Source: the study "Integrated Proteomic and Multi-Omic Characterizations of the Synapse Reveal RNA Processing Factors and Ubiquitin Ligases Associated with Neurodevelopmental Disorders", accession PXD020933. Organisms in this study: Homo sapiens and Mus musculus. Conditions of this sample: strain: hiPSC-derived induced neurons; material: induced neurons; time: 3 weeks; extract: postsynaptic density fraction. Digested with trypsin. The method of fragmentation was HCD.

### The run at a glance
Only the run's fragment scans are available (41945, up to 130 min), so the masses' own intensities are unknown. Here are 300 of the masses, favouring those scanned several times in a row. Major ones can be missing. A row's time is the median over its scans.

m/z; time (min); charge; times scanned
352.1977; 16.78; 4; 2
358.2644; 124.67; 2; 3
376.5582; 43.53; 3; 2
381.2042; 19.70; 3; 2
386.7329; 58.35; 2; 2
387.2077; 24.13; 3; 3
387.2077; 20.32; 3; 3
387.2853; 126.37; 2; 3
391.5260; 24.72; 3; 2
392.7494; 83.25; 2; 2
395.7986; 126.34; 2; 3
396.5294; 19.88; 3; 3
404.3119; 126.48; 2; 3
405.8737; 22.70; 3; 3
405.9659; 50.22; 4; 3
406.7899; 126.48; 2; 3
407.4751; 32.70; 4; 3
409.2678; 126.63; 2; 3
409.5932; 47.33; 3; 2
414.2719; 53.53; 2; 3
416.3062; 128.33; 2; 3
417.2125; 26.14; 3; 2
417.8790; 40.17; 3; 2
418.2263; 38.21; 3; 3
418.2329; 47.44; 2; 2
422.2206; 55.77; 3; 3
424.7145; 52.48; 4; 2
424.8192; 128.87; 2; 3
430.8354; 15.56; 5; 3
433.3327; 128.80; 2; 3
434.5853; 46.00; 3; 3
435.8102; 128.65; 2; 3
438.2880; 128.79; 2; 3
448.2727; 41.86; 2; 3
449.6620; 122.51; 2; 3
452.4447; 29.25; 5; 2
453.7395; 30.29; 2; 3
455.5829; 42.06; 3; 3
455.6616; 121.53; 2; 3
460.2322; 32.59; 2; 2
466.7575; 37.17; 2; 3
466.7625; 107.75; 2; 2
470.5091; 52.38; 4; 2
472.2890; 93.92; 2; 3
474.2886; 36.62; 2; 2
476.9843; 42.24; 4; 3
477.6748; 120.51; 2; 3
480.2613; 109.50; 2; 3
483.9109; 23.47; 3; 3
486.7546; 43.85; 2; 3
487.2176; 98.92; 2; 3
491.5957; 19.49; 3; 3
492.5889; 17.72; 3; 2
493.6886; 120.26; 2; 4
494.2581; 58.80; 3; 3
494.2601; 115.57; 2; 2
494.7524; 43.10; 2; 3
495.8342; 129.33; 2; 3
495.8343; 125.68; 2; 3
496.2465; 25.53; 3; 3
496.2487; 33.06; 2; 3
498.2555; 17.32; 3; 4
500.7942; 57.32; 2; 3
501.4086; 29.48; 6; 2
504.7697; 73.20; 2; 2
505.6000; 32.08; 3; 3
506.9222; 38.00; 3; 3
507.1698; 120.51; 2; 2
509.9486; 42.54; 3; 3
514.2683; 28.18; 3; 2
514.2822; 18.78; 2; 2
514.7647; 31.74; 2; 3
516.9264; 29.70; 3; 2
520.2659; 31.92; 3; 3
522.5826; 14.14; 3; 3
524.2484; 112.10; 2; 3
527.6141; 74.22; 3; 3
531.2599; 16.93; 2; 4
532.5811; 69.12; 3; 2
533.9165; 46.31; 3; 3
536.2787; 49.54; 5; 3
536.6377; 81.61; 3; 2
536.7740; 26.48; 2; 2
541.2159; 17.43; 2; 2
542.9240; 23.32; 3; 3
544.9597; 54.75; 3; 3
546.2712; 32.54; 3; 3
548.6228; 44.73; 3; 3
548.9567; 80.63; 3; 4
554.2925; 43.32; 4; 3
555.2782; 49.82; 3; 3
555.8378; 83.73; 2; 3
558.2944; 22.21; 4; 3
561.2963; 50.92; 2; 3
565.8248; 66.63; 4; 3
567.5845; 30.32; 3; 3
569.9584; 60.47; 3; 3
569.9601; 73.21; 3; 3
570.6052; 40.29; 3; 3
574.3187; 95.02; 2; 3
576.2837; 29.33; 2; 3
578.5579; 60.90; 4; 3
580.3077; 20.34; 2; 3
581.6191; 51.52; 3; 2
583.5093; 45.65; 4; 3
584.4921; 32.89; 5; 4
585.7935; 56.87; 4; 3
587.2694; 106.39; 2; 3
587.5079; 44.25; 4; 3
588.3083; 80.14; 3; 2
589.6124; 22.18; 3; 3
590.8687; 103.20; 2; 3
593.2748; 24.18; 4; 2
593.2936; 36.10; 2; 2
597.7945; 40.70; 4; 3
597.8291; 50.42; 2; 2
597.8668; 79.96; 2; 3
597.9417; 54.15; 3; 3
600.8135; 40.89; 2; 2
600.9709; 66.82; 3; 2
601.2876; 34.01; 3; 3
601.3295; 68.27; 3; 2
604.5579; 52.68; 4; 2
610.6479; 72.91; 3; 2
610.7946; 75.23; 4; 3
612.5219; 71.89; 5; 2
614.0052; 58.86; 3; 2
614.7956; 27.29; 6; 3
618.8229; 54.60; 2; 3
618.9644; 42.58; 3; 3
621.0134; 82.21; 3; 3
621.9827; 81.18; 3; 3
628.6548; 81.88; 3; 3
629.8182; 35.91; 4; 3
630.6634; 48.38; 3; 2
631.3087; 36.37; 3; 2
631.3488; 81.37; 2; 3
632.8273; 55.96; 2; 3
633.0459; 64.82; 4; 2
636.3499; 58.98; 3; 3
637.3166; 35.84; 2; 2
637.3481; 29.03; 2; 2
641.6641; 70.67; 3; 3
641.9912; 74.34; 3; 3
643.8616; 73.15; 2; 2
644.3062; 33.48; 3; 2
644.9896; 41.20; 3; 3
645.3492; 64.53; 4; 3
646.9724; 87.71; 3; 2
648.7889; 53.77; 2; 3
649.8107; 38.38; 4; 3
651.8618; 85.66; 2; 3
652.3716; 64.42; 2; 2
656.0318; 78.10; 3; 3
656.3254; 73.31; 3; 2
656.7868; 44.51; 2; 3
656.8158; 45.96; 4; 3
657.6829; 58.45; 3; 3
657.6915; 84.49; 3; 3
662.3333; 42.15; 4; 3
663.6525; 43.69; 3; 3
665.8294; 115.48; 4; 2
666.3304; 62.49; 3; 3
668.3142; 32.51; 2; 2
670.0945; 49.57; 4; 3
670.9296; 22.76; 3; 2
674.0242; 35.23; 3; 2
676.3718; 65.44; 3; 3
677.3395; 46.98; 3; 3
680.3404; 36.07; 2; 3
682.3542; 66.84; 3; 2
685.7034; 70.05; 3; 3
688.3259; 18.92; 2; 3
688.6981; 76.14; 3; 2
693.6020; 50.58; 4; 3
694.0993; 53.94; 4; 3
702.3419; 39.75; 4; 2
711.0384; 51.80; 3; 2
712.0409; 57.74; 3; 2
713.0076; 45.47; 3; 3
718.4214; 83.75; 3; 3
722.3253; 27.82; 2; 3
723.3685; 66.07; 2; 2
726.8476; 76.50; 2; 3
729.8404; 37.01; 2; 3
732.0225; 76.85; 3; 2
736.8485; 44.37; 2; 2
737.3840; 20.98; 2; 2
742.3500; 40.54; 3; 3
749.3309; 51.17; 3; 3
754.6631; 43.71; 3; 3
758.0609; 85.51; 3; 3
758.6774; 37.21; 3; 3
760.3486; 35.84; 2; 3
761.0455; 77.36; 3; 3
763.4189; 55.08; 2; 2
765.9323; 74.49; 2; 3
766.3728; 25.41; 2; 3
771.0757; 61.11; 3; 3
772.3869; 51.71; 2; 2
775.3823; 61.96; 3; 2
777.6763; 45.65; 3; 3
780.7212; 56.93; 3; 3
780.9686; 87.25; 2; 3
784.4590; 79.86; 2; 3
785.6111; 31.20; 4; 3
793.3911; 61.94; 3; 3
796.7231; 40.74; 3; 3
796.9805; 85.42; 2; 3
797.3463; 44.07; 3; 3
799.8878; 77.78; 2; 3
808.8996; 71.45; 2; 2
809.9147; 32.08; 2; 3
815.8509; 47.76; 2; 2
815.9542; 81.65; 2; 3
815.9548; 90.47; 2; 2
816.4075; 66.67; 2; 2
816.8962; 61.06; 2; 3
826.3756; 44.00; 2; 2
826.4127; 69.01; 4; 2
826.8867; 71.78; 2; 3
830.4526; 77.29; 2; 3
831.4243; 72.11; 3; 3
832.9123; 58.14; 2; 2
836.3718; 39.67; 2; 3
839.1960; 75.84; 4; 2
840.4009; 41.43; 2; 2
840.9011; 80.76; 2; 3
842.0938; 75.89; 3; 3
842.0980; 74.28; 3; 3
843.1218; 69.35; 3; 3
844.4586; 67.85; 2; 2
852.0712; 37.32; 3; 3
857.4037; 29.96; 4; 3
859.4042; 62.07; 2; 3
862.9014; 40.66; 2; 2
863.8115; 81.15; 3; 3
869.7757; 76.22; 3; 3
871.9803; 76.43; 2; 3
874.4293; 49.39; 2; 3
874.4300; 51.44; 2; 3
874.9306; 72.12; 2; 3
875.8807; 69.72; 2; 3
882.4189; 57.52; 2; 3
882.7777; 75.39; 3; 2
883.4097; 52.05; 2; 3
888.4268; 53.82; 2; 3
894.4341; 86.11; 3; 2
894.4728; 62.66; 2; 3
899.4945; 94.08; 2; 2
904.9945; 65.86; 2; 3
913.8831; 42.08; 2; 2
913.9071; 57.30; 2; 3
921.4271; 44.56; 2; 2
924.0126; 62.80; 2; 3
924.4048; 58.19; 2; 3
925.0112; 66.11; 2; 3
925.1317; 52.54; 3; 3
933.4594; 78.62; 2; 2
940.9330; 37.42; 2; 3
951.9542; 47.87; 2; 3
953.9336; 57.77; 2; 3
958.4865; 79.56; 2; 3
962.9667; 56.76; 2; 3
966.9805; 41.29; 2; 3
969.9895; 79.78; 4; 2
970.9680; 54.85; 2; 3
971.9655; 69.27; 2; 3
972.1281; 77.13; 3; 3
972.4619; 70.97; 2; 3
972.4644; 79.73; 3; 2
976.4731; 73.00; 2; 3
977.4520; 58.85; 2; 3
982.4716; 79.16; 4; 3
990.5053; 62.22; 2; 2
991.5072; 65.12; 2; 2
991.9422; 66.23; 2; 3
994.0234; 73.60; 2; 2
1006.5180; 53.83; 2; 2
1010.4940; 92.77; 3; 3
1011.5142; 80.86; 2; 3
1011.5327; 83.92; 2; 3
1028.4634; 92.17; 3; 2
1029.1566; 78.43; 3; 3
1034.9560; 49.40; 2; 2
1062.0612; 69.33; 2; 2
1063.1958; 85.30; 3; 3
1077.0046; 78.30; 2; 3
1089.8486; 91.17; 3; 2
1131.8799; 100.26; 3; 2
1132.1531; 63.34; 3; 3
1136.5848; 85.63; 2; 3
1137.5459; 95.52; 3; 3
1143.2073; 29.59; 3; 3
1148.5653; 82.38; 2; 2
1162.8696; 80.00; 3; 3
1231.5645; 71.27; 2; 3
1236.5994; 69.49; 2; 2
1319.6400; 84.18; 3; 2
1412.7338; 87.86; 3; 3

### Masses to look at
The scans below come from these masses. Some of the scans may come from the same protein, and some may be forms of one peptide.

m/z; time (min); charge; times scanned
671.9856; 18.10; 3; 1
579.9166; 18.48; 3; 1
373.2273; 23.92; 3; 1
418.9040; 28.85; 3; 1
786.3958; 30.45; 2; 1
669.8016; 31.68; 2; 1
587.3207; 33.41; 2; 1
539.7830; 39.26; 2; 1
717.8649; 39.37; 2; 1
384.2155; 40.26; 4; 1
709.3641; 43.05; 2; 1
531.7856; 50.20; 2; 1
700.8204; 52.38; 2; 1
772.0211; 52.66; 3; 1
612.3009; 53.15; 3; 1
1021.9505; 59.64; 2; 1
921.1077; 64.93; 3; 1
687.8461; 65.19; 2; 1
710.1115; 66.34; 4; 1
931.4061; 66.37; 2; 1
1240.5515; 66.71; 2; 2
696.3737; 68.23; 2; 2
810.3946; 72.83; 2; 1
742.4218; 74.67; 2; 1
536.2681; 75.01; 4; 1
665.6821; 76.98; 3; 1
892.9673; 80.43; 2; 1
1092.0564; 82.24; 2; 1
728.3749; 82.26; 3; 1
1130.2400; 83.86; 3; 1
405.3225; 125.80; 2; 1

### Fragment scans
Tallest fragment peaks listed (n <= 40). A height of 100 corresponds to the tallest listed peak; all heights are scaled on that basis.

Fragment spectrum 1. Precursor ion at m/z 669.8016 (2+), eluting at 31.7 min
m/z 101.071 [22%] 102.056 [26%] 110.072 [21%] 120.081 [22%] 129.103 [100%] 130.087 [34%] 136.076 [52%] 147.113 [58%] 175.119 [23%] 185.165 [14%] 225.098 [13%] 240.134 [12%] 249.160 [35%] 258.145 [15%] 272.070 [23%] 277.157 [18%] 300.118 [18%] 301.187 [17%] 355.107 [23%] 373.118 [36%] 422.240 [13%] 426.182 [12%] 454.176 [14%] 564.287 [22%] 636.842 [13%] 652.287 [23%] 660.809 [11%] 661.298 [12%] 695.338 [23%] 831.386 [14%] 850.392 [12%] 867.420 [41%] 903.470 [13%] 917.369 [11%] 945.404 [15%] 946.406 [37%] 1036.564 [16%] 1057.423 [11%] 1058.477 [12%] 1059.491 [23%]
Ions assigned: immonium Q = 101.071 | immonium F = 120.081 | y1-H2O+ = 129.103 | y1-NH3+ = 130.087 | y1+ = 147.113 | y2-NH3+ = 258.145 | b2+ = 272.070 | b3-H2O+ = 355.107 | b3+ = 373.118 | y3+ = 422.240 | b4-H2O+ = 454.176 | y5+ = 652.287 | y7-NH3+ = 850.392 | y7+ = 867.420 | b8+ = 917.369
Putative IDs:
1. C[Carbamidomethyl]Q[Ammonia-loss]TVSKDDFQK (prob. 75%)

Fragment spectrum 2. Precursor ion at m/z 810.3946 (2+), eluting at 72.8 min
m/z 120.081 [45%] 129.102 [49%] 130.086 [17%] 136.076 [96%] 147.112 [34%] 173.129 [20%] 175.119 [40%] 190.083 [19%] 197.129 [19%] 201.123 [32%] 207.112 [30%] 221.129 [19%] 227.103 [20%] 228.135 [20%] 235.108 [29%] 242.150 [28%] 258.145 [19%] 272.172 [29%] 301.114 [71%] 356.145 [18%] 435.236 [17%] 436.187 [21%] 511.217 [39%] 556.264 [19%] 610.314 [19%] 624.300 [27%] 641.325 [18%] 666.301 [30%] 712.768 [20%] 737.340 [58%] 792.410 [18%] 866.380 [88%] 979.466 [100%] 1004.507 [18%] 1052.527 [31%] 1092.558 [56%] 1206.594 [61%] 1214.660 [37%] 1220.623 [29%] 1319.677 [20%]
Ions assigned: immonium Y = 136.076 | y1+ = 175.119 | int. LN = 228.135 | int. QL = 242.150 | y2+ = 272.172 | b3+ = 301.114 | y3+ = 435.236 | b5-NH3+ = 511.217 | b6-NH3+ = 624.300 | b6+ = 641.325 | y5+ = 666.301 | y6+ = 737.340 | y7+ = 866.380 | y8+ = 979.466 | y9+ = 1092.558 | y10+ = 1206.594 | y11+ = 1319.677
Putative IDs:
1. N[Deamidated]GQLNLIEAAC[Carbamidomethyl]YPR (prob. 90%)
2. NGQ[Deamidated]LNLIEAAC[Carbamidomethyl]YPR (prob. 5%)
The peaks do not settle the modification site.

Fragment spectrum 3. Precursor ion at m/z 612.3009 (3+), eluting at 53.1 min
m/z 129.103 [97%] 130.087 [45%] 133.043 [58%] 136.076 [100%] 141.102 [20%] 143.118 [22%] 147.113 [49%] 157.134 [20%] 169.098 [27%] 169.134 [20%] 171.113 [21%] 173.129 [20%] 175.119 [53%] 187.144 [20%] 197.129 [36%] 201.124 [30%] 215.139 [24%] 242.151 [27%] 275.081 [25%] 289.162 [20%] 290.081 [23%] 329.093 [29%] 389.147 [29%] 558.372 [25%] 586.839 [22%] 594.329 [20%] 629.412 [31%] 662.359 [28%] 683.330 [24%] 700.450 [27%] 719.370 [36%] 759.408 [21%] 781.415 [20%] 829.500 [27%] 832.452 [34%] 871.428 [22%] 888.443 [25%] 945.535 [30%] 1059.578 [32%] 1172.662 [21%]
Ions assigned: y1-H2O+ = 129.103 | y1-NH3+ = 130.087 | immonium C(cam) = 133.043 | y1+ = 147.113 | b3+ = 275.081 | int. C[Carbamidomethyl]EV = 389.147 | y5+ = 558.372 | y11++ = 586.839 | y6+ = 629.412 | y7+ = 700.450 | y8+ = 829.500 | y10+ = 1059.578 | y11+ = 1172.662
Putative IDs:
1. GGC[Carbamidomethyl]C[Carbamidomethyl]EVITEEAAAALRK (prob. 99%)

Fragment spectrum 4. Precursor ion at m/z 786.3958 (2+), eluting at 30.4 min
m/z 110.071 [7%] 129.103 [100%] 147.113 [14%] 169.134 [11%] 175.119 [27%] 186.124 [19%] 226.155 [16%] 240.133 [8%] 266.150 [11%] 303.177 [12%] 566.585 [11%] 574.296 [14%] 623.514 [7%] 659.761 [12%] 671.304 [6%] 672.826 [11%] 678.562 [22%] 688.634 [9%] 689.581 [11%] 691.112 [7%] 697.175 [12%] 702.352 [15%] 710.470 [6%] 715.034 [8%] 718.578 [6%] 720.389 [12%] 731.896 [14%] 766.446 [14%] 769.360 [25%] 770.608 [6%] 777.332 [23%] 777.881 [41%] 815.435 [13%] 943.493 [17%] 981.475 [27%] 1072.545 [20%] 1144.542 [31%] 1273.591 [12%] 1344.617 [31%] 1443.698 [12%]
Ions assigned: y1+ = 175.119 | b5-NH3+ = 574.296 | y13++ = 672.826 | p-NH3++ = 777.881 | y10+ = 981.475 | b11-H2O+ = 1072.545 | y11+ = 1144.542 | y12+ = 1273.591 | y13+ = 1344.617 | y14+ = 1443.698
Putative IDs:
1. KVAEYGGNTLGYGSR (prob. 90%)

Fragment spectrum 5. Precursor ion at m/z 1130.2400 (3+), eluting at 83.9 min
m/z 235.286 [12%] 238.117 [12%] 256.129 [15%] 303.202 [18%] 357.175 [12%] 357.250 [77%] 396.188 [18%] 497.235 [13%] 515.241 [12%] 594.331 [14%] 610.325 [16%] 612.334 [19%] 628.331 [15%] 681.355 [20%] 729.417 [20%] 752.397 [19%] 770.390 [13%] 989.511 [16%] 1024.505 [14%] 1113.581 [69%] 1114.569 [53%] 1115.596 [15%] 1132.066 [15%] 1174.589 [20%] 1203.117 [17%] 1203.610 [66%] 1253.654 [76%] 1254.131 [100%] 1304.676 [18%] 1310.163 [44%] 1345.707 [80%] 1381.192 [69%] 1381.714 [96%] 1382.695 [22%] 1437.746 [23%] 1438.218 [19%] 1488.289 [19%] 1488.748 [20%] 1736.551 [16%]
Ions assigned: b3-H2O+ = 238.117 | b3+ = 256.129 | int. PSAT = 357.175 | y3+ = 357.250 | b5-H2O+ = 396.188 | b6-H2O+ = 497.235 | b6+ = 515.241 | b7-H2O+ = 610.325 | b7+ = 628.331 | b8-H2O+ = 681.355 | b9-H2O+ = 752.397 | b9+ = 770.390 | y9+ = 989.511 | y11-H2O+ = 1113.581 | y11-NH3+ = 1114.569 | y22++ = 1174.589 | y23++ = 1203.117 | y25++ = 1310.163 | y26++ = 1345.707 | y27++ = 1381.192 | y28++ = 1437.746 | y29++ = 1488.289
Putative IDs:
1. ASPSATLAALTGSTISNTLKEDQAANTSC[Carbamidomethyl]GLPLK (prob. 90%)

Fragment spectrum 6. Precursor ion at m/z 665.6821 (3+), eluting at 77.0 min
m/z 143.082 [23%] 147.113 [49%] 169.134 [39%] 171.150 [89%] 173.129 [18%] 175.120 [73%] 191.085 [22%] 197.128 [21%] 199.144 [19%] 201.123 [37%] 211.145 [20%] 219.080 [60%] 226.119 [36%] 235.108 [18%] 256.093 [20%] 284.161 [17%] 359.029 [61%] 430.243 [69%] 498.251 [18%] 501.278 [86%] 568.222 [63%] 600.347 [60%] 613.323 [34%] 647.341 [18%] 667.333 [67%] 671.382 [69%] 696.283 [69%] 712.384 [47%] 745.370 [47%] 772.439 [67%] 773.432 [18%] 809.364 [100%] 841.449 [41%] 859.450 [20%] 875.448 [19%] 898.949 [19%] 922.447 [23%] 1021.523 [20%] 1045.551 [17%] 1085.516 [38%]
Ions assigned: y1+ = 147.113 | a2+ = 171.150 | b2+ = 199.144 | int. PVS = 284.161 | y4+ = 568.222 | int. PVSLSE = 613.323 | y5+ = 696.283 | y6-CH4SO+ = 745.370 | y6+ = 809.364 | y15++ = 898.949 | y7+ = 922.447 | y8+ = 1085.516
Putative IDs:
1. VVPVSLSEVYLLQC[Carbamidomethyl]NM[Oxidation]K (prob. 90%)

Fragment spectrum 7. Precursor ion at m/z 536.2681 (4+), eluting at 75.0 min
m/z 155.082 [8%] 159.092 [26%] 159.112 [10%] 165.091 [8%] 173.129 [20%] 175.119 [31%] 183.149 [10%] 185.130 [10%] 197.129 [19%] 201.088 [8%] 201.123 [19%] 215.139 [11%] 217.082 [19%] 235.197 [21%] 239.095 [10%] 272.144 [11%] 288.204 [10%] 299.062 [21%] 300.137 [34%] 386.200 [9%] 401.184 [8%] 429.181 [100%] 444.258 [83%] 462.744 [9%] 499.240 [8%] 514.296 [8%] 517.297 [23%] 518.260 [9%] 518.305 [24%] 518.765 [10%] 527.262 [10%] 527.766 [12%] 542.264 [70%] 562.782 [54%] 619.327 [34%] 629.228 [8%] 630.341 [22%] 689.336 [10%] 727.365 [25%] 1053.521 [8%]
Ions assigned: int. LA = 185.130 | int. AE = 201.088 | int. SE = 217.082 | a2+ = 272.144 | b2+ = 300.137 | a3+ = 401.184 | b3+ = 429.181 | y7++ = 462.744 | y8-H2O++ = 518.260 | y8-H2O++ isotope = 518.765 | y8++ = 527.262 | y8++ isotope = 527.766 | b4+ = 542.264 | y9++ = 562.782 | y10++ = 619.327 | b5+ = 689.336 | y12++ = 727.365 | y8+ = 1053.521
Putative IDs:
1. [Delta:H(2)C(2)]-C[Carbamidomethyl]LELFSELAEDKENYKK (prob. 90%)

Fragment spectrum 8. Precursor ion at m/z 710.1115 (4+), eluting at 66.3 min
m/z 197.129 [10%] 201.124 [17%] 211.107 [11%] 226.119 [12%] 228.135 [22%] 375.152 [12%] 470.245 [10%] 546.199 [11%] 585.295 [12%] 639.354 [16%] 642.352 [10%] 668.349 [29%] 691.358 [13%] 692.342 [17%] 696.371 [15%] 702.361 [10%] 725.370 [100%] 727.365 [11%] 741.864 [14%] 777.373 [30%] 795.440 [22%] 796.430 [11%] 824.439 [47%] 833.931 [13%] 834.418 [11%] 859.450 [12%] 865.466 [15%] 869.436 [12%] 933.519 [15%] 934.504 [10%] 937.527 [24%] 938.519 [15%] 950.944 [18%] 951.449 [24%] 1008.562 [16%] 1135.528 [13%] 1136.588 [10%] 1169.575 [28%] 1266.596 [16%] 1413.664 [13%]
Ions assigned: int. VT = 201.124 | b2-H2O+ = 226.119 | int. GLG = 228.135 | int. TSDA = 375.152 | y4+ = 470.245 | b12++ = 585.295 | b6+ = 639.354 | y6+ = 668.349 | b7+ = 696.371 | y7+ = 725.370 | y14++ = 741.864 | y15++ = 777.373 | b8+ = 795.440 | y8+ = 824.439 | y16++ = 833.931 | y17++ = 869.436 | y9+ = 937.527 | y10+ = 1008.562 | b12+ = 1169.575
Putative IDs:
1. KDPQGLGVTSDAIADAC[Carbamidomethyl]QALVGPTAHSR selected as M+2 (prob. 90%)

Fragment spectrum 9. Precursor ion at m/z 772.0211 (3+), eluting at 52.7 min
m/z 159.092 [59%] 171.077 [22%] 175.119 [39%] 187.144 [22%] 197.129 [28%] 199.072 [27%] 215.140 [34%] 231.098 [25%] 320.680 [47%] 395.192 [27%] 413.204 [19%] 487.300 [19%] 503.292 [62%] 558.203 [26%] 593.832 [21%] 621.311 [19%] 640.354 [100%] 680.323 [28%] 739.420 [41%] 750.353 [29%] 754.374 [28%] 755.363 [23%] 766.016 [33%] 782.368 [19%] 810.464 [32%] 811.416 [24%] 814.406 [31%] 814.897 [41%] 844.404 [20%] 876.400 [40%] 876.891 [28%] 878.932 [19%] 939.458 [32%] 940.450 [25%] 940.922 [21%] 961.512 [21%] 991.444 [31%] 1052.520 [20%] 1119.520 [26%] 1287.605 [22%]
Ions assigned: immonium W = 159.092 | y1+ = 175.119 | int. TE = 231.098 | y6++ = 320.680 | y5+ = 503.292 | b4+ = 558.203 | y13++ = 621.311 | y6+ = 640.354 | y7+ = 739.420 | y15++ = 750.353 | p-H2O+++ = 766.016 | y8+ = 810.464 | y16++ = 814.406 | y17++ = 878.932
Putative IDs:
1. C[Pyro-carbamidomethyl]VEWEKEEGGSTEAVHSGLAR (prob. 35%)

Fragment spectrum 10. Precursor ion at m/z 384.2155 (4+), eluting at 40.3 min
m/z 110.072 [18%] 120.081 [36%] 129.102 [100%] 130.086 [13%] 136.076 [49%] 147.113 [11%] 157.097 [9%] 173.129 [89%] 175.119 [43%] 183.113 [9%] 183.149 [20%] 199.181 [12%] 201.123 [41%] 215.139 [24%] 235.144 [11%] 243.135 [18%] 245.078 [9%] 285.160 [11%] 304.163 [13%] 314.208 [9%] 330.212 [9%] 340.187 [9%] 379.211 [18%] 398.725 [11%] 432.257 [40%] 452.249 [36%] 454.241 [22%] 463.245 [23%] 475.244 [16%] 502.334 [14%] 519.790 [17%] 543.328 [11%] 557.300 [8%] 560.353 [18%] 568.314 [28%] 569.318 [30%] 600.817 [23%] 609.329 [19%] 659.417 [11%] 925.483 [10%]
Ions assigned: immonium H = 110.072 | a2+ = 129.102 | b2+ = 157.097 | y1+ = 175.119 | int. LE-CO = 215.139 | int. LE = 243.135 | y4++ = 285.160 | y2+ = 304.163 | int. LEP = 340.187 | y9+++ = 379.211 | y6++ = 398.725 | y3+ = 432.257 | y7-H2O++ = 454.241 | y7++ = 463.245 | y8++ = 519.790 | y9++ = 568.314 | y4+ = 569.318 | y7+ = 925.483
Putative IDs:
1. GVLEPLENLHKER (prob. 99%)

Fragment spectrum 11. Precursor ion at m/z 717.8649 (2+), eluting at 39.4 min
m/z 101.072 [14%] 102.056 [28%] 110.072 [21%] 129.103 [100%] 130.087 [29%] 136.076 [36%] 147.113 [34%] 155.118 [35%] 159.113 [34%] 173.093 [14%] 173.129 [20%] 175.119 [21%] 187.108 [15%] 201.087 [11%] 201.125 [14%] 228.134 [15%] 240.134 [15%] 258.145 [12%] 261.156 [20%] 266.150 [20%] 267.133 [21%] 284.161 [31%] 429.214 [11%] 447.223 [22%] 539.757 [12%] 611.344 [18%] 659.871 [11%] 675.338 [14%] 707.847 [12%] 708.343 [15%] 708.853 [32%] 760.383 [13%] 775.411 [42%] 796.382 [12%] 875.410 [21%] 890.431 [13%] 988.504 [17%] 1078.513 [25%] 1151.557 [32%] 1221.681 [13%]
Ions assigned: immonium Q = 101.072 | immonium E = 102.056 | y1-H2O+ = 129.103 | y1-NH3+ = 130.087 | immonium Y = 136.076 | y1+ = 147.113 | y2+ = 261.156 | b2-H2O+ = 266.150 | b2-NH3+ = 267.133 | b2+ = 284.161 | b3-H2O+ = 429.214 | b3+ = 447.223 | b5+ = 675.338 | p-H2O++ = 708.853 | y6+ = 760.383 | y7+ = 875.410 | y8+ = 988.504 | y9+ = 1151.557
Putative IDs:
1. [Delta:H(2)C(2)]-EKYIDQEELNK (prob. 90%)

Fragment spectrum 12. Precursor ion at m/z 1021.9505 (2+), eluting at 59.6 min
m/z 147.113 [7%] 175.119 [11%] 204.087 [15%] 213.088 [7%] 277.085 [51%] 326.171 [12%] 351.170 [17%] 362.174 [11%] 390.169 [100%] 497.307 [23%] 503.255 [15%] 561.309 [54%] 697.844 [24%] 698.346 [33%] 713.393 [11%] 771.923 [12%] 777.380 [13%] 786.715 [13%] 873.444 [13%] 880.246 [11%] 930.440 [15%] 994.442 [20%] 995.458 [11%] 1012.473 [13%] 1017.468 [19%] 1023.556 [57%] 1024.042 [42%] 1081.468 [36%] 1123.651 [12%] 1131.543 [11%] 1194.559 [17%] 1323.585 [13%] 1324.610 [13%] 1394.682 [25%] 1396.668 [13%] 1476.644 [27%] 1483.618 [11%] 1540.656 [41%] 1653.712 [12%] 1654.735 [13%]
Ions assigned: y1+ = 147.113 | b2-CH4SO+ = 213.088 | b2+ = 277.085 | b3-CH4SO+ = 326.171 | y3+ = 351.170 | a3+ = 362.174 | b3+ = 390.169 | y5-CH4SO+ = 497.307 | b4+ = 503.255 | y5+ = 561.309 | y7+ = 777.380 | y9-CH4SO+ = 930.440 | y9+ = 994.442 | y10-CH4SO+ = 1017.468 | y10+ = 1081.468 | y11+ = 1194.559 | y12+ = 1323.585 | y14-CH4SO+ = 1476.644 | y13+ = 1483.618 | y14+ = 1540.656 | y15+ = 1653.712
Putative IDs:
1. M[Oxidation]ELLGC[Carbamidomethyl]ELSGC[Carbamidomethyl]SEPLGM[Oxidation]K (prob. 99%)

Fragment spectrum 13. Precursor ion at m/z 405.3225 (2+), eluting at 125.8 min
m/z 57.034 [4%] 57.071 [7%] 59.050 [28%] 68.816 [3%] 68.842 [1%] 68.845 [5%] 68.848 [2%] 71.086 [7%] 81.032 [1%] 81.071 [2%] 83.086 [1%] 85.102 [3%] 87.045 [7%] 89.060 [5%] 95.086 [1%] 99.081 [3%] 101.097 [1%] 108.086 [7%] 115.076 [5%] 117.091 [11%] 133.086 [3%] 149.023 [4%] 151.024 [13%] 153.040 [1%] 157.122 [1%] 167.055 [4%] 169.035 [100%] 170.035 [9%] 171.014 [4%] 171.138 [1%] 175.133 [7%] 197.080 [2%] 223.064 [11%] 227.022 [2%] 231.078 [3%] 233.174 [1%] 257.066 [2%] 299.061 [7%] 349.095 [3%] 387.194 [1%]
Ions assigned: -
Putative IDs: no reliable match

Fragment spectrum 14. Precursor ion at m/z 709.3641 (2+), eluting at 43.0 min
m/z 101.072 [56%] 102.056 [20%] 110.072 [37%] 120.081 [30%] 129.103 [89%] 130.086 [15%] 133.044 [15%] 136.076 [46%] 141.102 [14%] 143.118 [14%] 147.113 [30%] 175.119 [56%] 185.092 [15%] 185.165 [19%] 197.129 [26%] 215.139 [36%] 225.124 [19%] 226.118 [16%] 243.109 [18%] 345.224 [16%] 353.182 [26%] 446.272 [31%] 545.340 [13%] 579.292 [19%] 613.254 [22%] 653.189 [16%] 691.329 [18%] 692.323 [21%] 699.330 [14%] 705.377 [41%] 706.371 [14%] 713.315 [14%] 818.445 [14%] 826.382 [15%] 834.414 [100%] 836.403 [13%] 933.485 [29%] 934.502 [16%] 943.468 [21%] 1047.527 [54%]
Ions assigned: immonium Q = 101.072 | a1+ = 102.056 | immonium C(cam) = 133.044 | y1+ = 175.119 | a2+ = 215.139 | b2-H2O+ = 225.124 | int. QN = 243.109 | y3+ = 345.224 | y4+ = 446.272 | y5+ = 545.340 | y10-H2O++ = 579.292 | y6+ = 705.377 | y7+ = 834.414 | y8+ = 933.485 | y9+ = 1047.527
Putative IDs:
1. ELQNVEC[Carbamidomethyl]VTAVR (prob. 90%)

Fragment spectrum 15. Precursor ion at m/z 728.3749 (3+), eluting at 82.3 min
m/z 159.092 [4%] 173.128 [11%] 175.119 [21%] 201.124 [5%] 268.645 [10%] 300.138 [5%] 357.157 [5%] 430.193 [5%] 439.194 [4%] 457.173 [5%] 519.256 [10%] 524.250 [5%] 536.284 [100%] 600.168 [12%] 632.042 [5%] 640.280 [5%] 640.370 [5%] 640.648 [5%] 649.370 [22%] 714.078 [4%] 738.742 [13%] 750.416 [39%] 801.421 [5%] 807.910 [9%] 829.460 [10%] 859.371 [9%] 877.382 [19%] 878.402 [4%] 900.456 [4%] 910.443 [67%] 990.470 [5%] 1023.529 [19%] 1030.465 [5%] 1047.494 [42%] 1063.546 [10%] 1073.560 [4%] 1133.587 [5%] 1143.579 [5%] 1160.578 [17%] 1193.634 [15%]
Ions assigned: int. SI-CO = 173.128 | y1+ = 175.119 | int. SI = 201.124 | y4++ = 268.645 | y4-NH3+ = 519.256 | y4+ = 536.284 | y5+ = 649.370 | y6+ = 750.416 | b8-H2O+ = 859.371 | b8+ = 877.382 | y7+ = 910.443 | b9+ = 990.470 | y8+ = 1023.529 | b10-NH3+ = 1030.465 | b10+ = 1047.494 | b11+ = 1160.578 | y10+ = 1193.634
Putative IDs:
1. YPIAC[Carbamidomethyl]ANSIGLLC[Carbamidomethyl]TIPYTR (prob. 99%)

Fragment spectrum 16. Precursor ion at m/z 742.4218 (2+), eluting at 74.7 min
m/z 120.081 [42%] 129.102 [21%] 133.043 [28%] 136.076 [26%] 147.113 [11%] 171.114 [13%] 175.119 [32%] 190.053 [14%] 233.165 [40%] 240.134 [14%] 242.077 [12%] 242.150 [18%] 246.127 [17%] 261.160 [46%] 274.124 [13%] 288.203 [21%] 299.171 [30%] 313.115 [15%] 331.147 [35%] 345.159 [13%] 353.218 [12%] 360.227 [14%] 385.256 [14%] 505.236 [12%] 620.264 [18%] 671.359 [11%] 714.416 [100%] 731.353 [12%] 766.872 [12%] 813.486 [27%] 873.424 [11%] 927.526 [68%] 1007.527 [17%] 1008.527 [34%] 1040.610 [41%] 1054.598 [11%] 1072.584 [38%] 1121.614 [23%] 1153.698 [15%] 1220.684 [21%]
Ions assigned: immonium C(cam) = 133.043 | b2+ = 171.114 | y1+ = 175.119 | y2+ = 288.203 | b3+ = 331.147 | int. AC[Carbamidomethyl]L = 345.159 | b6+ = 671.359 | y6+ = 714.416 | y7+ = 813.486 | y8+ = 927.526 | y9+ = 1040.610 | y10+ = 1153.698
Putative IDs:
1. VAC[Carbamidomethyl]LLNVPIESLR (prob. 99%)

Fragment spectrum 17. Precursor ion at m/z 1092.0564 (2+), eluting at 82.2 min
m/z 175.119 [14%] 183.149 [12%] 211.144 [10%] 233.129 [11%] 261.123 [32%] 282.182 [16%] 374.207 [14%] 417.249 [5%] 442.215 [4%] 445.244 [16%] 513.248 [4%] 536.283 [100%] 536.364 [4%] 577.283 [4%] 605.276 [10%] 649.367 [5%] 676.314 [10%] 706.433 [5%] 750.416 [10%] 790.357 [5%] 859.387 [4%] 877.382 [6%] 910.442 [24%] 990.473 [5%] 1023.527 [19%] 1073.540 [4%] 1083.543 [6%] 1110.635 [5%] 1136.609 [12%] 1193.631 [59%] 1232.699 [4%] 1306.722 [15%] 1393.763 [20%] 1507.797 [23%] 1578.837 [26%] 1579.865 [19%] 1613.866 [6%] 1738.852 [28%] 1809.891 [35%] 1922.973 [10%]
The same neutral mass as scan 15, in a different charge state and at about the same time. The peaks in common include scan 15's b9+, y1+, y4+, y5+, y6+, y7+, y8+ and y10+.
Ions assigned: y1+ = 175.119 | int. PI-CO = 183.149 | int. PI = 211.144 | a2+ = 233.129 | b2+ = 261.123 | int. PIA = 282.182 | b3+ = 374.207 | a4+ = 417.249 | int. PIAC[Carbamidomethyl] = 442.215 | b4+ = 445.244 | int. PIAC[Carbamidomethyl]A = 513.248 | y4+ = 536.283 | a5+ = 577.283 | b5+ = 605.276 | y5+ = 649.367 | b6+ = 676.314 | y6+ = 750.416 | b7+ = 790.357 | b8-H2O+ = 859.387 | b8+ = 877.382 | y7+ = 910.442 | b9+ = 990.473 | y8+ = 1023.527 | p-NH3++ = 1083.543 | y9+ = 1136.609 | y10+ = 1193.631 | y11+ = 1306.722 | y12+ = 1393.763 | y13+ = 1507.797 | y14+ = 1578.837 | y15+ = 1738.852 | y16+ = 1809.891 | y17+ = 1922.973
Putative IDs:
1. YPIAC[Carbamidomethyl]ANSIGLLC[Carbamidomethyl]TIPYTR (prob. 99%)

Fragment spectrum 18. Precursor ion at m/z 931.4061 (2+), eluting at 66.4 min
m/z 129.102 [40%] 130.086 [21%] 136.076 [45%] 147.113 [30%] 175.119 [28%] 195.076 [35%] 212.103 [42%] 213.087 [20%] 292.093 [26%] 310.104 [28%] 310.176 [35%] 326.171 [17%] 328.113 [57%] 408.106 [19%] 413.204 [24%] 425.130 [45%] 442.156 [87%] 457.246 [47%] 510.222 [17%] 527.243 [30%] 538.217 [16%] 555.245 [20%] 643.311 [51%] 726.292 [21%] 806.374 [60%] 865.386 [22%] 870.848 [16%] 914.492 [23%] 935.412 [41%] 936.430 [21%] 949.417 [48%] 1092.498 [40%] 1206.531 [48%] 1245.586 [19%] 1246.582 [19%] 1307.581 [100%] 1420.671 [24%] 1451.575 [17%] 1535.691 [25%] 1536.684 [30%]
Ions assigned: y1-H2O+ = 129.102 | y1-NH3+ = 130.086 | immonium Y = 136.076 | y1+ = 147.113 | b2-NH3+ = 195.076 | b2+ = 212.103 | int. PD = 213.087 | b3-NH3+ = 310.104 | y2+ = 310.176 | int. PDD = 328.113 | b4-NH3+ = 425.130 | b4+ = 442.156 | y3+ = 457.246 | a5+ = 527.243 | b5-NH3+ = 538.217 | b5+ = 555.245 | y5+ = 643.311 | y6+ = 806.374 | y14-H2O++ = 865.386 | y7+ = 935.412 | y9+ = 1206.531 | y10+ = 1307.581 | y11+ = 1420.671 | y12+ = 1535.691 | y12+ isotope = 1536.684
Putative IDs:
1. NPDDITQE[Methyl]EYGEFYK (prob. 65%)
2. NPDDITQEE[Methyl]YGEFYK (prob. 20%)
The peaks do not settle the modification site.

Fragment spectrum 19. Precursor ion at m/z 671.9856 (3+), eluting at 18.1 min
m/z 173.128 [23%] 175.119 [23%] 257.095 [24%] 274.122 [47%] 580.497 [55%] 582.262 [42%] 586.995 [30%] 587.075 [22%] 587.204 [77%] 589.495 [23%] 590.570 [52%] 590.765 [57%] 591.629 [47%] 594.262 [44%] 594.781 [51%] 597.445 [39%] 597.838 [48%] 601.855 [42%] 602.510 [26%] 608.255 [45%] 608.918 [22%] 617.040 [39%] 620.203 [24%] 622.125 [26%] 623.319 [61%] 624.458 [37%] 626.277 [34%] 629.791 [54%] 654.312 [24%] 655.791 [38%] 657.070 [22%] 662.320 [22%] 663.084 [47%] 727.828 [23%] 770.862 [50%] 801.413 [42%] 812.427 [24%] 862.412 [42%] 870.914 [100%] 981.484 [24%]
Ions assigned: b2+ = 274.122 | y14++ = 770.862 | y16-NH3++ = 862.412 | y16++ = 870.914 | y9+ = 981.484
Putative IDs:
1. LC[Carbamidomethyl]SLSNQTESSSSEKQTK (prob. 60%)

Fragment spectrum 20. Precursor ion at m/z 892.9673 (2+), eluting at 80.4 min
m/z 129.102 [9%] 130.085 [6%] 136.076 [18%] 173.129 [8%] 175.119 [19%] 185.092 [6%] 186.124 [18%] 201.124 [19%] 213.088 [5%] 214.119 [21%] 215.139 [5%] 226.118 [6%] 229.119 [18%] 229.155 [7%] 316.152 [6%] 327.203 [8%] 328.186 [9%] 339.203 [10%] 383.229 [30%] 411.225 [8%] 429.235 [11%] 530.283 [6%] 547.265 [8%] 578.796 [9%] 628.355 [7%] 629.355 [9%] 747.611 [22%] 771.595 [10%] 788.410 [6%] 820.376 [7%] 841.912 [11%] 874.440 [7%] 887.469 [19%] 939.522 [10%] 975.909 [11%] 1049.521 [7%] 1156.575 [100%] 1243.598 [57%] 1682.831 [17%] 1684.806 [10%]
Ions assigned: y1+ = 175.119 | int. SP = 185.092 | a2+ = 201.124 | int. TL = 215.139 | b2+ = 229.119 | int. DVT = 316.152 | b3+ = 328.186 | b4-H2O+ = 411.225 | b4+ = 429.235 | y4+ = 547.265 | y11++ = 578.796 | b6+ = 629.355 | y7+ = 788.410 | y8+ = 887.469 | y11+ = 1156.575 | y12+ = 1243.598
Putative IDs:
1. LDVTLSPGDVAGIGWER (prob. 99%)

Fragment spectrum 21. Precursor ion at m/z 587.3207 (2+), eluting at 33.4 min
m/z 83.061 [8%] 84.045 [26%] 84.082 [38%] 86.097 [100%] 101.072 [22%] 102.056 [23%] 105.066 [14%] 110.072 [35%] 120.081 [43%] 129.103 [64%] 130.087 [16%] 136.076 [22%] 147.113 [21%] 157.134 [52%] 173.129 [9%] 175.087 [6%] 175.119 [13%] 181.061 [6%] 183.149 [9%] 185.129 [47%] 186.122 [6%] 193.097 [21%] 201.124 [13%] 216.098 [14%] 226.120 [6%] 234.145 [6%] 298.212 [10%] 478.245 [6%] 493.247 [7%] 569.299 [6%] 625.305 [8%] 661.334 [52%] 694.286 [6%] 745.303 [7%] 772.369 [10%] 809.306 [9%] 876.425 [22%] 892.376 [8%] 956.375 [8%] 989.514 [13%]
Ions assigned: immonium Q-NH3 = 84.045 | immonium K-NH3 = 84.082 | immonium L/I = 86.097 | immonium Q = 101.072 | y1-H2O+ = 129.103 | y1-NH3+ = 130.087 | y1+ = 147.113 | a2+ = 157.134 | int. LS-CO = 173.129 | b2+ = 185.129 | int. LS = 201.124 | int. SQ = 216.098 | int. QP = 226.120 | y2+ = 234.145 | b3+ = 298.212 | y4+ = 493.247 | y6+ = 661.334 | y7-NH3+ = 772.369 | y8+ = 876.425 | y9+ = 989.514
Putative IDs:
1. AILSQPAC[Carbamidomethyl]VSK (prob. 99%)

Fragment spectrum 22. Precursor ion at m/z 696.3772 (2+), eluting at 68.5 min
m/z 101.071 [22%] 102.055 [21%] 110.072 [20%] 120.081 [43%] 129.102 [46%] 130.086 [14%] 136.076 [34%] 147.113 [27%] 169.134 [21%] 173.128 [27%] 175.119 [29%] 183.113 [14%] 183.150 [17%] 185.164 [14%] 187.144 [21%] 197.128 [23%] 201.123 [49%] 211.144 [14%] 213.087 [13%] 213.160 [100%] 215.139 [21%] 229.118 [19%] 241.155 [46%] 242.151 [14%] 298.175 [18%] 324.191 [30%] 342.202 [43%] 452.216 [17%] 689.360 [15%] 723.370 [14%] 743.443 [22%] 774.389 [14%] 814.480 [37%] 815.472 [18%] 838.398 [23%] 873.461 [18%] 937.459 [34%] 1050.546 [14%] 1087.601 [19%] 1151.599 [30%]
Ions assigned: y1-H2O+ = 129.102 | y1-NH3+ = 130.086 | y1+ = 147.113 | a2+ = 213.160 | b2+ = 241.155 | b3-H2O+ = 324.191 | b3+ = 342.202 | y4+ = 452.216 | y7+ = 723.370 | y8+ = 838.398 | y9+ = 937.459 | y10+ = 1050.546 | y11-CH4SO+ = 1087.601 | y11+ = 1151.599
Putative IDs:
1. [Delta:H(2)C(2)]-TLTIVDTGIGM[Oxidation]TK (prob. 40%)
2. [Delta:H(2)C(2)]-TLTLVDTGIGM[Oxidation]TK (prob. 40%)
The I/L forms fit the peaks equally well.

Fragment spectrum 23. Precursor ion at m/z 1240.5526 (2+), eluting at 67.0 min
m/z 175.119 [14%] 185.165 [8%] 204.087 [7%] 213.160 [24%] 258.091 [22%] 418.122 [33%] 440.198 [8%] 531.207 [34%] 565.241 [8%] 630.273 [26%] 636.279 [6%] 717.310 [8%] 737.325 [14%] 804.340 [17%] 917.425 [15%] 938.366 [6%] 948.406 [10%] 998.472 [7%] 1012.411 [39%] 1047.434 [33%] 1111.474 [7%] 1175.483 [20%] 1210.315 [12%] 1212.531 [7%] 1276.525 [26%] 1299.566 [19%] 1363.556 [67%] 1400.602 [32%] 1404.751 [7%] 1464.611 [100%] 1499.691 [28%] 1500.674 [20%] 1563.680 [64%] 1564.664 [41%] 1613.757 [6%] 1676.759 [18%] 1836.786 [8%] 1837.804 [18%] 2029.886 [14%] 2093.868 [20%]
Ions assigned: y1+ = 175.119 | a2+ = 185.165 | b2+ = 213.160 | int. PC[Carbamidomethyl] = 258.091 | int. PC[Carbamidomethyl]C[Carbamidomethyl] = 418.122 | int. PC[Carbamidomethyl]C[Carbamidomethyl]I = 531.207 | y4+ = 565.241 | int. PC[Carbamidomethyl]C[Carbamidomethyl]IV = 630.273 | y5+ = 636.279 | y6+ = 737.325 | b7+ = 804.340 | b8+ = 917.425 | y7-NH3+ = 938.366 | b9-H2O+ = 998.472 | y8+ = 1012.411 | y17++ = 1047.434 | y9-CH4SO+ = 1111.474 | y9+ = 1175.483 | y10-CH4SO+ = 1212.531 | y10+ = 1276.525 | y11-CH4SO+ = 1299.566 | y11+ = 1363.556 | y12-CH4SO+ = 1400.602 | y12+ = 1464.611 | y13+ = 1563.680 | y14+ = 1676.759 | y15+ = 1836.786 | y15+ isotope = 1837.804 | b18+ = 2029.886 | y17+ = 2093.868
Putative IDs:
1. LVSSPC[Carbamidomethyl]C[Carbamidomethyl]IVTSTYGW[Dioxidation]TANM[Oxidation]ER (prob. 90%)

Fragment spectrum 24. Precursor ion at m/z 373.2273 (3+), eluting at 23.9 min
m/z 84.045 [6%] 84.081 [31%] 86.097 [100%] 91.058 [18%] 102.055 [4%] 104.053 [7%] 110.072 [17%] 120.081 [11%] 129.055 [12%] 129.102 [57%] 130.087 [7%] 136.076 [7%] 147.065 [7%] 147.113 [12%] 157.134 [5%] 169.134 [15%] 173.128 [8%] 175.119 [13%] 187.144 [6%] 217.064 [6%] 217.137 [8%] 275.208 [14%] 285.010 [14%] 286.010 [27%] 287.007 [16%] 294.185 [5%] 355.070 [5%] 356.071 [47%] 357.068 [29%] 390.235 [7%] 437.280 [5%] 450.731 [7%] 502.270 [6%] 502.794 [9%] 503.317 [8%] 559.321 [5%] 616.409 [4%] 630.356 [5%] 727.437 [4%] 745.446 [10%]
Ions assigned: immonium E-H2O = 84.045 | immonium K-NH3 = 84.081 | immonium L/I = 86.097 | immonium E = 102.055 | immonium M = 104.053 | y1-H2O+ = 129.102 | y1-NH3+ = 130.087 | y1+ = 147.113 | a2+ = 217.137 | y2+ = 275.208 | y3+ = 390.235 | b4+ = 502.270 | y8++ = 502.794 | y4+ = 503.317 | y5+ = 616.409 | y6-H2O+ = 727.437 | y6+ = 745.446
Putative IDs:
1. LMKEILDKK (prob. 99%)

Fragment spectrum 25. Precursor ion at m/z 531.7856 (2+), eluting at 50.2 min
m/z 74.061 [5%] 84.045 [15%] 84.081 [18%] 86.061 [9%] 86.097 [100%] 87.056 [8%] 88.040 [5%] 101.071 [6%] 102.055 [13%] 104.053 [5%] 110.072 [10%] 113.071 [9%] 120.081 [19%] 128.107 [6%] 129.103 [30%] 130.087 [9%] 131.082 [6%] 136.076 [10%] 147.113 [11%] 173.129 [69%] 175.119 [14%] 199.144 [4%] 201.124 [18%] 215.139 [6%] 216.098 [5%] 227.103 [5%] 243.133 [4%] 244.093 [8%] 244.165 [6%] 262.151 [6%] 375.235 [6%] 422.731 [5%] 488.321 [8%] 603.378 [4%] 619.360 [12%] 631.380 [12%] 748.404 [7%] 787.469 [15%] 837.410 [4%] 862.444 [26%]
Ions assigned: immonium E-H2O = 84.045 | immonium L/I = 86.097 | immonium N = 87.056 | immonium E = 102.055 | immonium M = 104.053 | a2+ = 173.129 | y1+ = 175.119 | b2+ = 201.124 | int. NE-CO = 216.098 | int. NE = 244.093 | y2+ = 262.151 | y3+ = 375.235 | y4+ = 488.321 | y5+ = 619.360 | y6+ = 748.404 | y7+ = 862.444
Putative IDs:
1. SINEMLLSR (prob. 99%)

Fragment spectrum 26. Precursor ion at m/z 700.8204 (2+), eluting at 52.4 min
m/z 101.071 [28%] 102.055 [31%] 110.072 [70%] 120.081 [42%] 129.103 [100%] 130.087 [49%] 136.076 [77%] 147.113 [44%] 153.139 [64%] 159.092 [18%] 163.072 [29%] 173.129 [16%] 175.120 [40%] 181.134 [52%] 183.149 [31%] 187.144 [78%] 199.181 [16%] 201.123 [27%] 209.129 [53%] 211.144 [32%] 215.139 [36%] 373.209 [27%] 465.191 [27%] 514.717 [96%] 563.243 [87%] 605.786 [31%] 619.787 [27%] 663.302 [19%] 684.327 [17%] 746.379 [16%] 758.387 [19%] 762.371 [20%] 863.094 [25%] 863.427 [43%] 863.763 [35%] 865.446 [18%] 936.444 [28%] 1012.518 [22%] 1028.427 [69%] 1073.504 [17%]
Ions assigned: immonium E = 102.055 | immonium H = 110.072 | immonium Y = 136.076 | y2+ = 163.072 | y4+ = 373.209 | b4+ = 465.191 | b8++ = 514.717 | b9++ = 563.243 | b10++ = 619.787 | b11++ = 663.302 | y8+ = 936.444 | b8+ = 1028.427 | y9+ = 1073.504
Putative IDs:
1. C[Pyro-carbamidomethyl]AIHYREDPLSG (prob. 70%)

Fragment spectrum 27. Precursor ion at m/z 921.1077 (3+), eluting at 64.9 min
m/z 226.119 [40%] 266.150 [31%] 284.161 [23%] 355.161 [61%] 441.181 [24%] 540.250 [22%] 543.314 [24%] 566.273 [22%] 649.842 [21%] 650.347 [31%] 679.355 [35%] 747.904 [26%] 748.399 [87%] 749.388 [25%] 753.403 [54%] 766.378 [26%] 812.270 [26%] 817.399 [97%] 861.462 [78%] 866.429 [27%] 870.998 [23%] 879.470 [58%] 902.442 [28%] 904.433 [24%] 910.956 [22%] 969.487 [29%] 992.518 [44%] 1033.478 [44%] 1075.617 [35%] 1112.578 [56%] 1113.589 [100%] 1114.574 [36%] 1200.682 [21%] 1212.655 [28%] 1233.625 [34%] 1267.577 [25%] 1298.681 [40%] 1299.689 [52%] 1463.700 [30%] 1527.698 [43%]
Ions assigned: -
Putative IDs: none found

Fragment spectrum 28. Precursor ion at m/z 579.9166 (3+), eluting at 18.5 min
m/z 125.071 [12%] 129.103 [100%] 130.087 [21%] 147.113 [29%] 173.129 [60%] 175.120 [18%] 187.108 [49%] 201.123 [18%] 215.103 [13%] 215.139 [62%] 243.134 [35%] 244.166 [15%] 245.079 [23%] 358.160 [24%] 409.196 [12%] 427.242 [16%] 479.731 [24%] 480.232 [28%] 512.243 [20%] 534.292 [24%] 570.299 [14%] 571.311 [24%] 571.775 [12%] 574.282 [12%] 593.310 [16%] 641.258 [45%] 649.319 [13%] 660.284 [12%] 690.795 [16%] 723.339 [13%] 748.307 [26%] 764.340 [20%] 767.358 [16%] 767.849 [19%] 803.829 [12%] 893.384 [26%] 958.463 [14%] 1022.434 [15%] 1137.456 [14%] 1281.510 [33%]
Ions assigned: y1-H2O+ = 129.103 | y1-NH3+ = 130.087 | y1+ = 147.113 | y3-NH3++ = 187.108 | int. DV = 215.103 | a2+ = 215.139 | b2+ = 243.134 | int. ED = 245.079 | b3+ = 358.160 | y5+ = 534.292 | y12++ = 641.258 | y6+ = 649.319 | y13++ = 690.795 | y14++ = 748.307 | y7+ = 764.340 | y15-H2O++ = 803.829 | y8+ = 893.384 | y9+ = 1022.434 | y10+ = 1137.456 | y12+ = 1281.510
Putative IDs:
1. IEDVGSDEEDDSGKDK (prob. 99%)

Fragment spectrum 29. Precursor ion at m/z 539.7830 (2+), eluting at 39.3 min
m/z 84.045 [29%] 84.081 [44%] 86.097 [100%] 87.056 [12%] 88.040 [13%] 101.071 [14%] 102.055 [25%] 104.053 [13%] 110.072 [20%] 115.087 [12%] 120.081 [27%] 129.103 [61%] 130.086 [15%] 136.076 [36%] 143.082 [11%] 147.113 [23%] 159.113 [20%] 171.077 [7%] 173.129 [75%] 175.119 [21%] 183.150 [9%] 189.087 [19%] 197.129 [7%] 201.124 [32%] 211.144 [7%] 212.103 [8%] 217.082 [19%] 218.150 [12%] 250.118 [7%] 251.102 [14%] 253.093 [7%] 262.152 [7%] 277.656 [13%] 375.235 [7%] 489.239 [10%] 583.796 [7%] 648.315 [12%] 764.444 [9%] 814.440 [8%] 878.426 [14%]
Compared with scan 25, this peptide measures about 15.99 Da heavier. The peaks in common include that scan's b2+, y1+, y2+ and y3+.
Ions assigned: immonium E-H2O = 84.045 | immonium L/I = 86.097 | immonium N = 87.056 | immonium E = 102.055 | immonium M = 104.053 | a2+ = 173.129 | y1+ = 175.119 | b2+ = 201.124 | y2+ = 262.152 | y3+ = 375.235 | y7-CH4SO+ = 814.440
Putative IDs:
1. SINEM[Oxidation]LLSR (prob. 99%)

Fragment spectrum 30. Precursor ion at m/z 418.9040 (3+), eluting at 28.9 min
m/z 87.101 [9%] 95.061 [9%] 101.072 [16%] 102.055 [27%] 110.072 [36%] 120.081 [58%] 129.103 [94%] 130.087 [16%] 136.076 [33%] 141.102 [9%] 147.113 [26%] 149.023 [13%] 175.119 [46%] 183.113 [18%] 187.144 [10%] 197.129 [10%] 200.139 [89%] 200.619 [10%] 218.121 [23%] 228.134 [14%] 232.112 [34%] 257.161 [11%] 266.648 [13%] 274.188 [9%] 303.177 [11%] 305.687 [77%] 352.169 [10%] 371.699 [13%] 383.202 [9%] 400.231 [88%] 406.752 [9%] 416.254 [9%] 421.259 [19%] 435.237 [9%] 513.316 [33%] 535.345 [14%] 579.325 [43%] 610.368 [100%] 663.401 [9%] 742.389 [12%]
Ions assigned: immonium E = 102.055 | immonium H = 110.072 | immonium F = 120.081 | y1+ = 175.119 | y4++ = 200.619 | y5++ = 257.161 | y3+ = 303.177 | b6++ = 371.699 | y4-NH3+ = 383.202 | y4+ = 400.231 | y5+ = 513.316 | b6+ = 742.389
Putative IDs:
1. FKETVHIPGAR (prob. 90%)

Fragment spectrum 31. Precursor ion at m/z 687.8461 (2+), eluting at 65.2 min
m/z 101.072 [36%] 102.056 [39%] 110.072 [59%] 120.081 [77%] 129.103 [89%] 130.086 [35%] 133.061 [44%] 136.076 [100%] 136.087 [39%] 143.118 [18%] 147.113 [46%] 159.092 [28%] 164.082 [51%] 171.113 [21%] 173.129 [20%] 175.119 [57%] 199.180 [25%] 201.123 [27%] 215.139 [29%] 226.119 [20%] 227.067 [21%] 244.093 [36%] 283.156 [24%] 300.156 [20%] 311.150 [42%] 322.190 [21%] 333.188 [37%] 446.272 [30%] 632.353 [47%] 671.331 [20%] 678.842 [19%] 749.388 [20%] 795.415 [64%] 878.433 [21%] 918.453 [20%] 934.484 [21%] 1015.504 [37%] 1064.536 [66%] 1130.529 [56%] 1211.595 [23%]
Ions assigned: immonium Q = 101.072 | immonium E = 102.056 | immonium H = 110.072 | immonium F = 120.081 | a1+ = 136.087 | b1+ = 164.082 | y1+ = 175.119 | a2+ = 283.156 | b2+ = 311.150 | y2+ = 322.190 | p-H2O++ = 678.842 | y6+ = 749.388 | y7+ = 878.433 | y9+ = 1064.536 | y10+ = 1211.595
Putative IDs:
1. [Delta:H(2)C(2)]-HFSVEGQLEFR (prob. 45%)

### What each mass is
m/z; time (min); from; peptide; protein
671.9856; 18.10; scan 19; LC[Carbamidomethyl]SLSNQTESSSSEKQTK (uncertain); HECTD4, if the peptide is right
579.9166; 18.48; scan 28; IEDVGSDEEDDSGKDK; HSP90AB1 (or a close relative)
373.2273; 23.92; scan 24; LMKEILDKK; HSP90AB1 (or a close relative)
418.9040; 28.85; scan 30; FKETVHIPGAR; HECTD4
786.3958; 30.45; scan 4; KVAEYGGNTLGYGSR; HECTD4
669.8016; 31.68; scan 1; C[Carbamidomethyl]Q[Ammonia-loss]TVSKDDFQK (uncertain); HECTD4, if the peptide is right
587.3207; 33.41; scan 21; AILSQPAC[Carbamidomethyl]VSK; HECTD4
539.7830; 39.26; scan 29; SINEM[Oxidation]LLSR; HECTD4
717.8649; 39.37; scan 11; [Delta:H(2)C(2)]-EKYIDQEELNK; HSP90AB1 (or a close relative)
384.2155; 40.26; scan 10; GVLEPLENLHKER; TANC2
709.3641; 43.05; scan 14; ELQNVEC[Carbamidomethyl]VTAVR; HECTD4
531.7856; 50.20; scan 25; SINEMLLSR; HECTD4
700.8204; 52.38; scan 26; C[Pyro-carbamidomethyl]AIHYREDPLSG (uncertain); HECTD4, if the peptide is right
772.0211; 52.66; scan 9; C[Pyro-carbamidomethyl]VEWEKEEGGSTEAVHSGLAR (only a guess); HECTD4, if the peptide is right
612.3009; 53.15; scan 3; GGC[Carbamidomethyl]C[Carbamidomethyl]EVITEEAAAALRK; HECTD4
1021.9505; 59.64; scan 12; M[Oxidation]ELLGC[Carbamidomethyl]ELSGC[Carbamidomethyl]SEPLGM[Oxidation]K; EDIL3
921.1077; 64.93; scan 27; unknown; -
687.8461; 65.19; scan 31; [Delta:H(2)C(2)]-HFSVEGQLEFR (only a guess); HSP90AB1 (or a close relative), if the peptide is right
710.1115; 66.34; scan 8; KDPQGLGVTSDAIADAC[Carbamidomethyl]QALVGPTAHSR selected as M+2; HECTD4
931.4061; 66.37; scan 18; NPDDITQE[Methyl]EYGEFYK (site uncertain); HSP90AB1
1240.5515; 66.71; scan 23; LVSSPC[Carbamidomethyl]C[Carbamidomethyl]IVTSTYGW[Dioxidation]TANM[Oxidation]ER; HSP90AB1
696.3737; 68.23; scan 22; [Delta:H(2)C(2)]-TLTIVDTGIGM[Oxidation]TK (only a guess); HSP90AB1 (or a close relative), if the peptide is right
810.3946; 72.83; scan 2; N[Deamidated]GQLNLIEAAC[Carbamidomethyl]YPR (site uncertain); HECTD4
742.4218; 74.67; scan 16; VAC[Carbamidomethyl]LLNVPIESLR; HECTD4
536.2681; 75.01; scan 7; [Delta:H(2)C(2)]-C[Carbamidomethyl]LELFSELAEDKENYKK; HSP90AB1
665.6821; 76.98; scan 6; VVPVSLSEVYLLQC[Carbamidomethyl]NM[Oxidation]K; TANC2
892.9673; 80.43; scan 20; LDVTLSPGDVAGIGWER; HECTD4
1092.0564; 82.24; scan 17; YPIAC[Carbamidomethyl]ANSIGLLC[Carbamidomethyl]TIPYTR; HECTD4
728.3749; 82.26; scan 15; YPIAC[Carbamidomethyl]ANSIGLLC[Carbamidomethyl]TIPYTR; HECTD4
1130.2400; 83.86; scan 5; ASPSATLAALTGSTISNTLKEDQAANTSC[Carbamidomethyl]GLPLK; HECTD4
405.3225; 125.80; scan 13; unknown; -

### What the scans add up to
- Scans 2, 3, 4, 5, 8, 14, 15, 16, 17, 20, 21, 25, 29 and 30: 12 peptides of Probable E3 ubiquitin-protein ligase HECTD4 (HECTD4, Q9Y4D8). These scans cover residues 78-86, 92-125, 649-659, 690-704, 1262-1280, 1399-1409, 1578-1594, 2060-2076, 2630-2643, 2948-2975, 3502-3514 and 3830-3841 of its 3996 residues. Scans 1, 9, 19 and 26 may belong here too.
- Scans 6 and 10: 2 peptides of Protein TANC2 (TANC2, Q9HCD6). These scans cover residues 518-530 and 678-694 of its 1990 residues.
- Scans 7, 11, 18, 23, 24 and 28: 6 peptides of Heat shock protein HSP 90-beta (HSP90AB1, P08238). These scans cover residues 250-265, 274-284, 292-306, 412-428, 566-574 and 584-604 of its 724 residues. 3 of the peptides could also come from a close relative. Scans 22 and 31 may belong here too.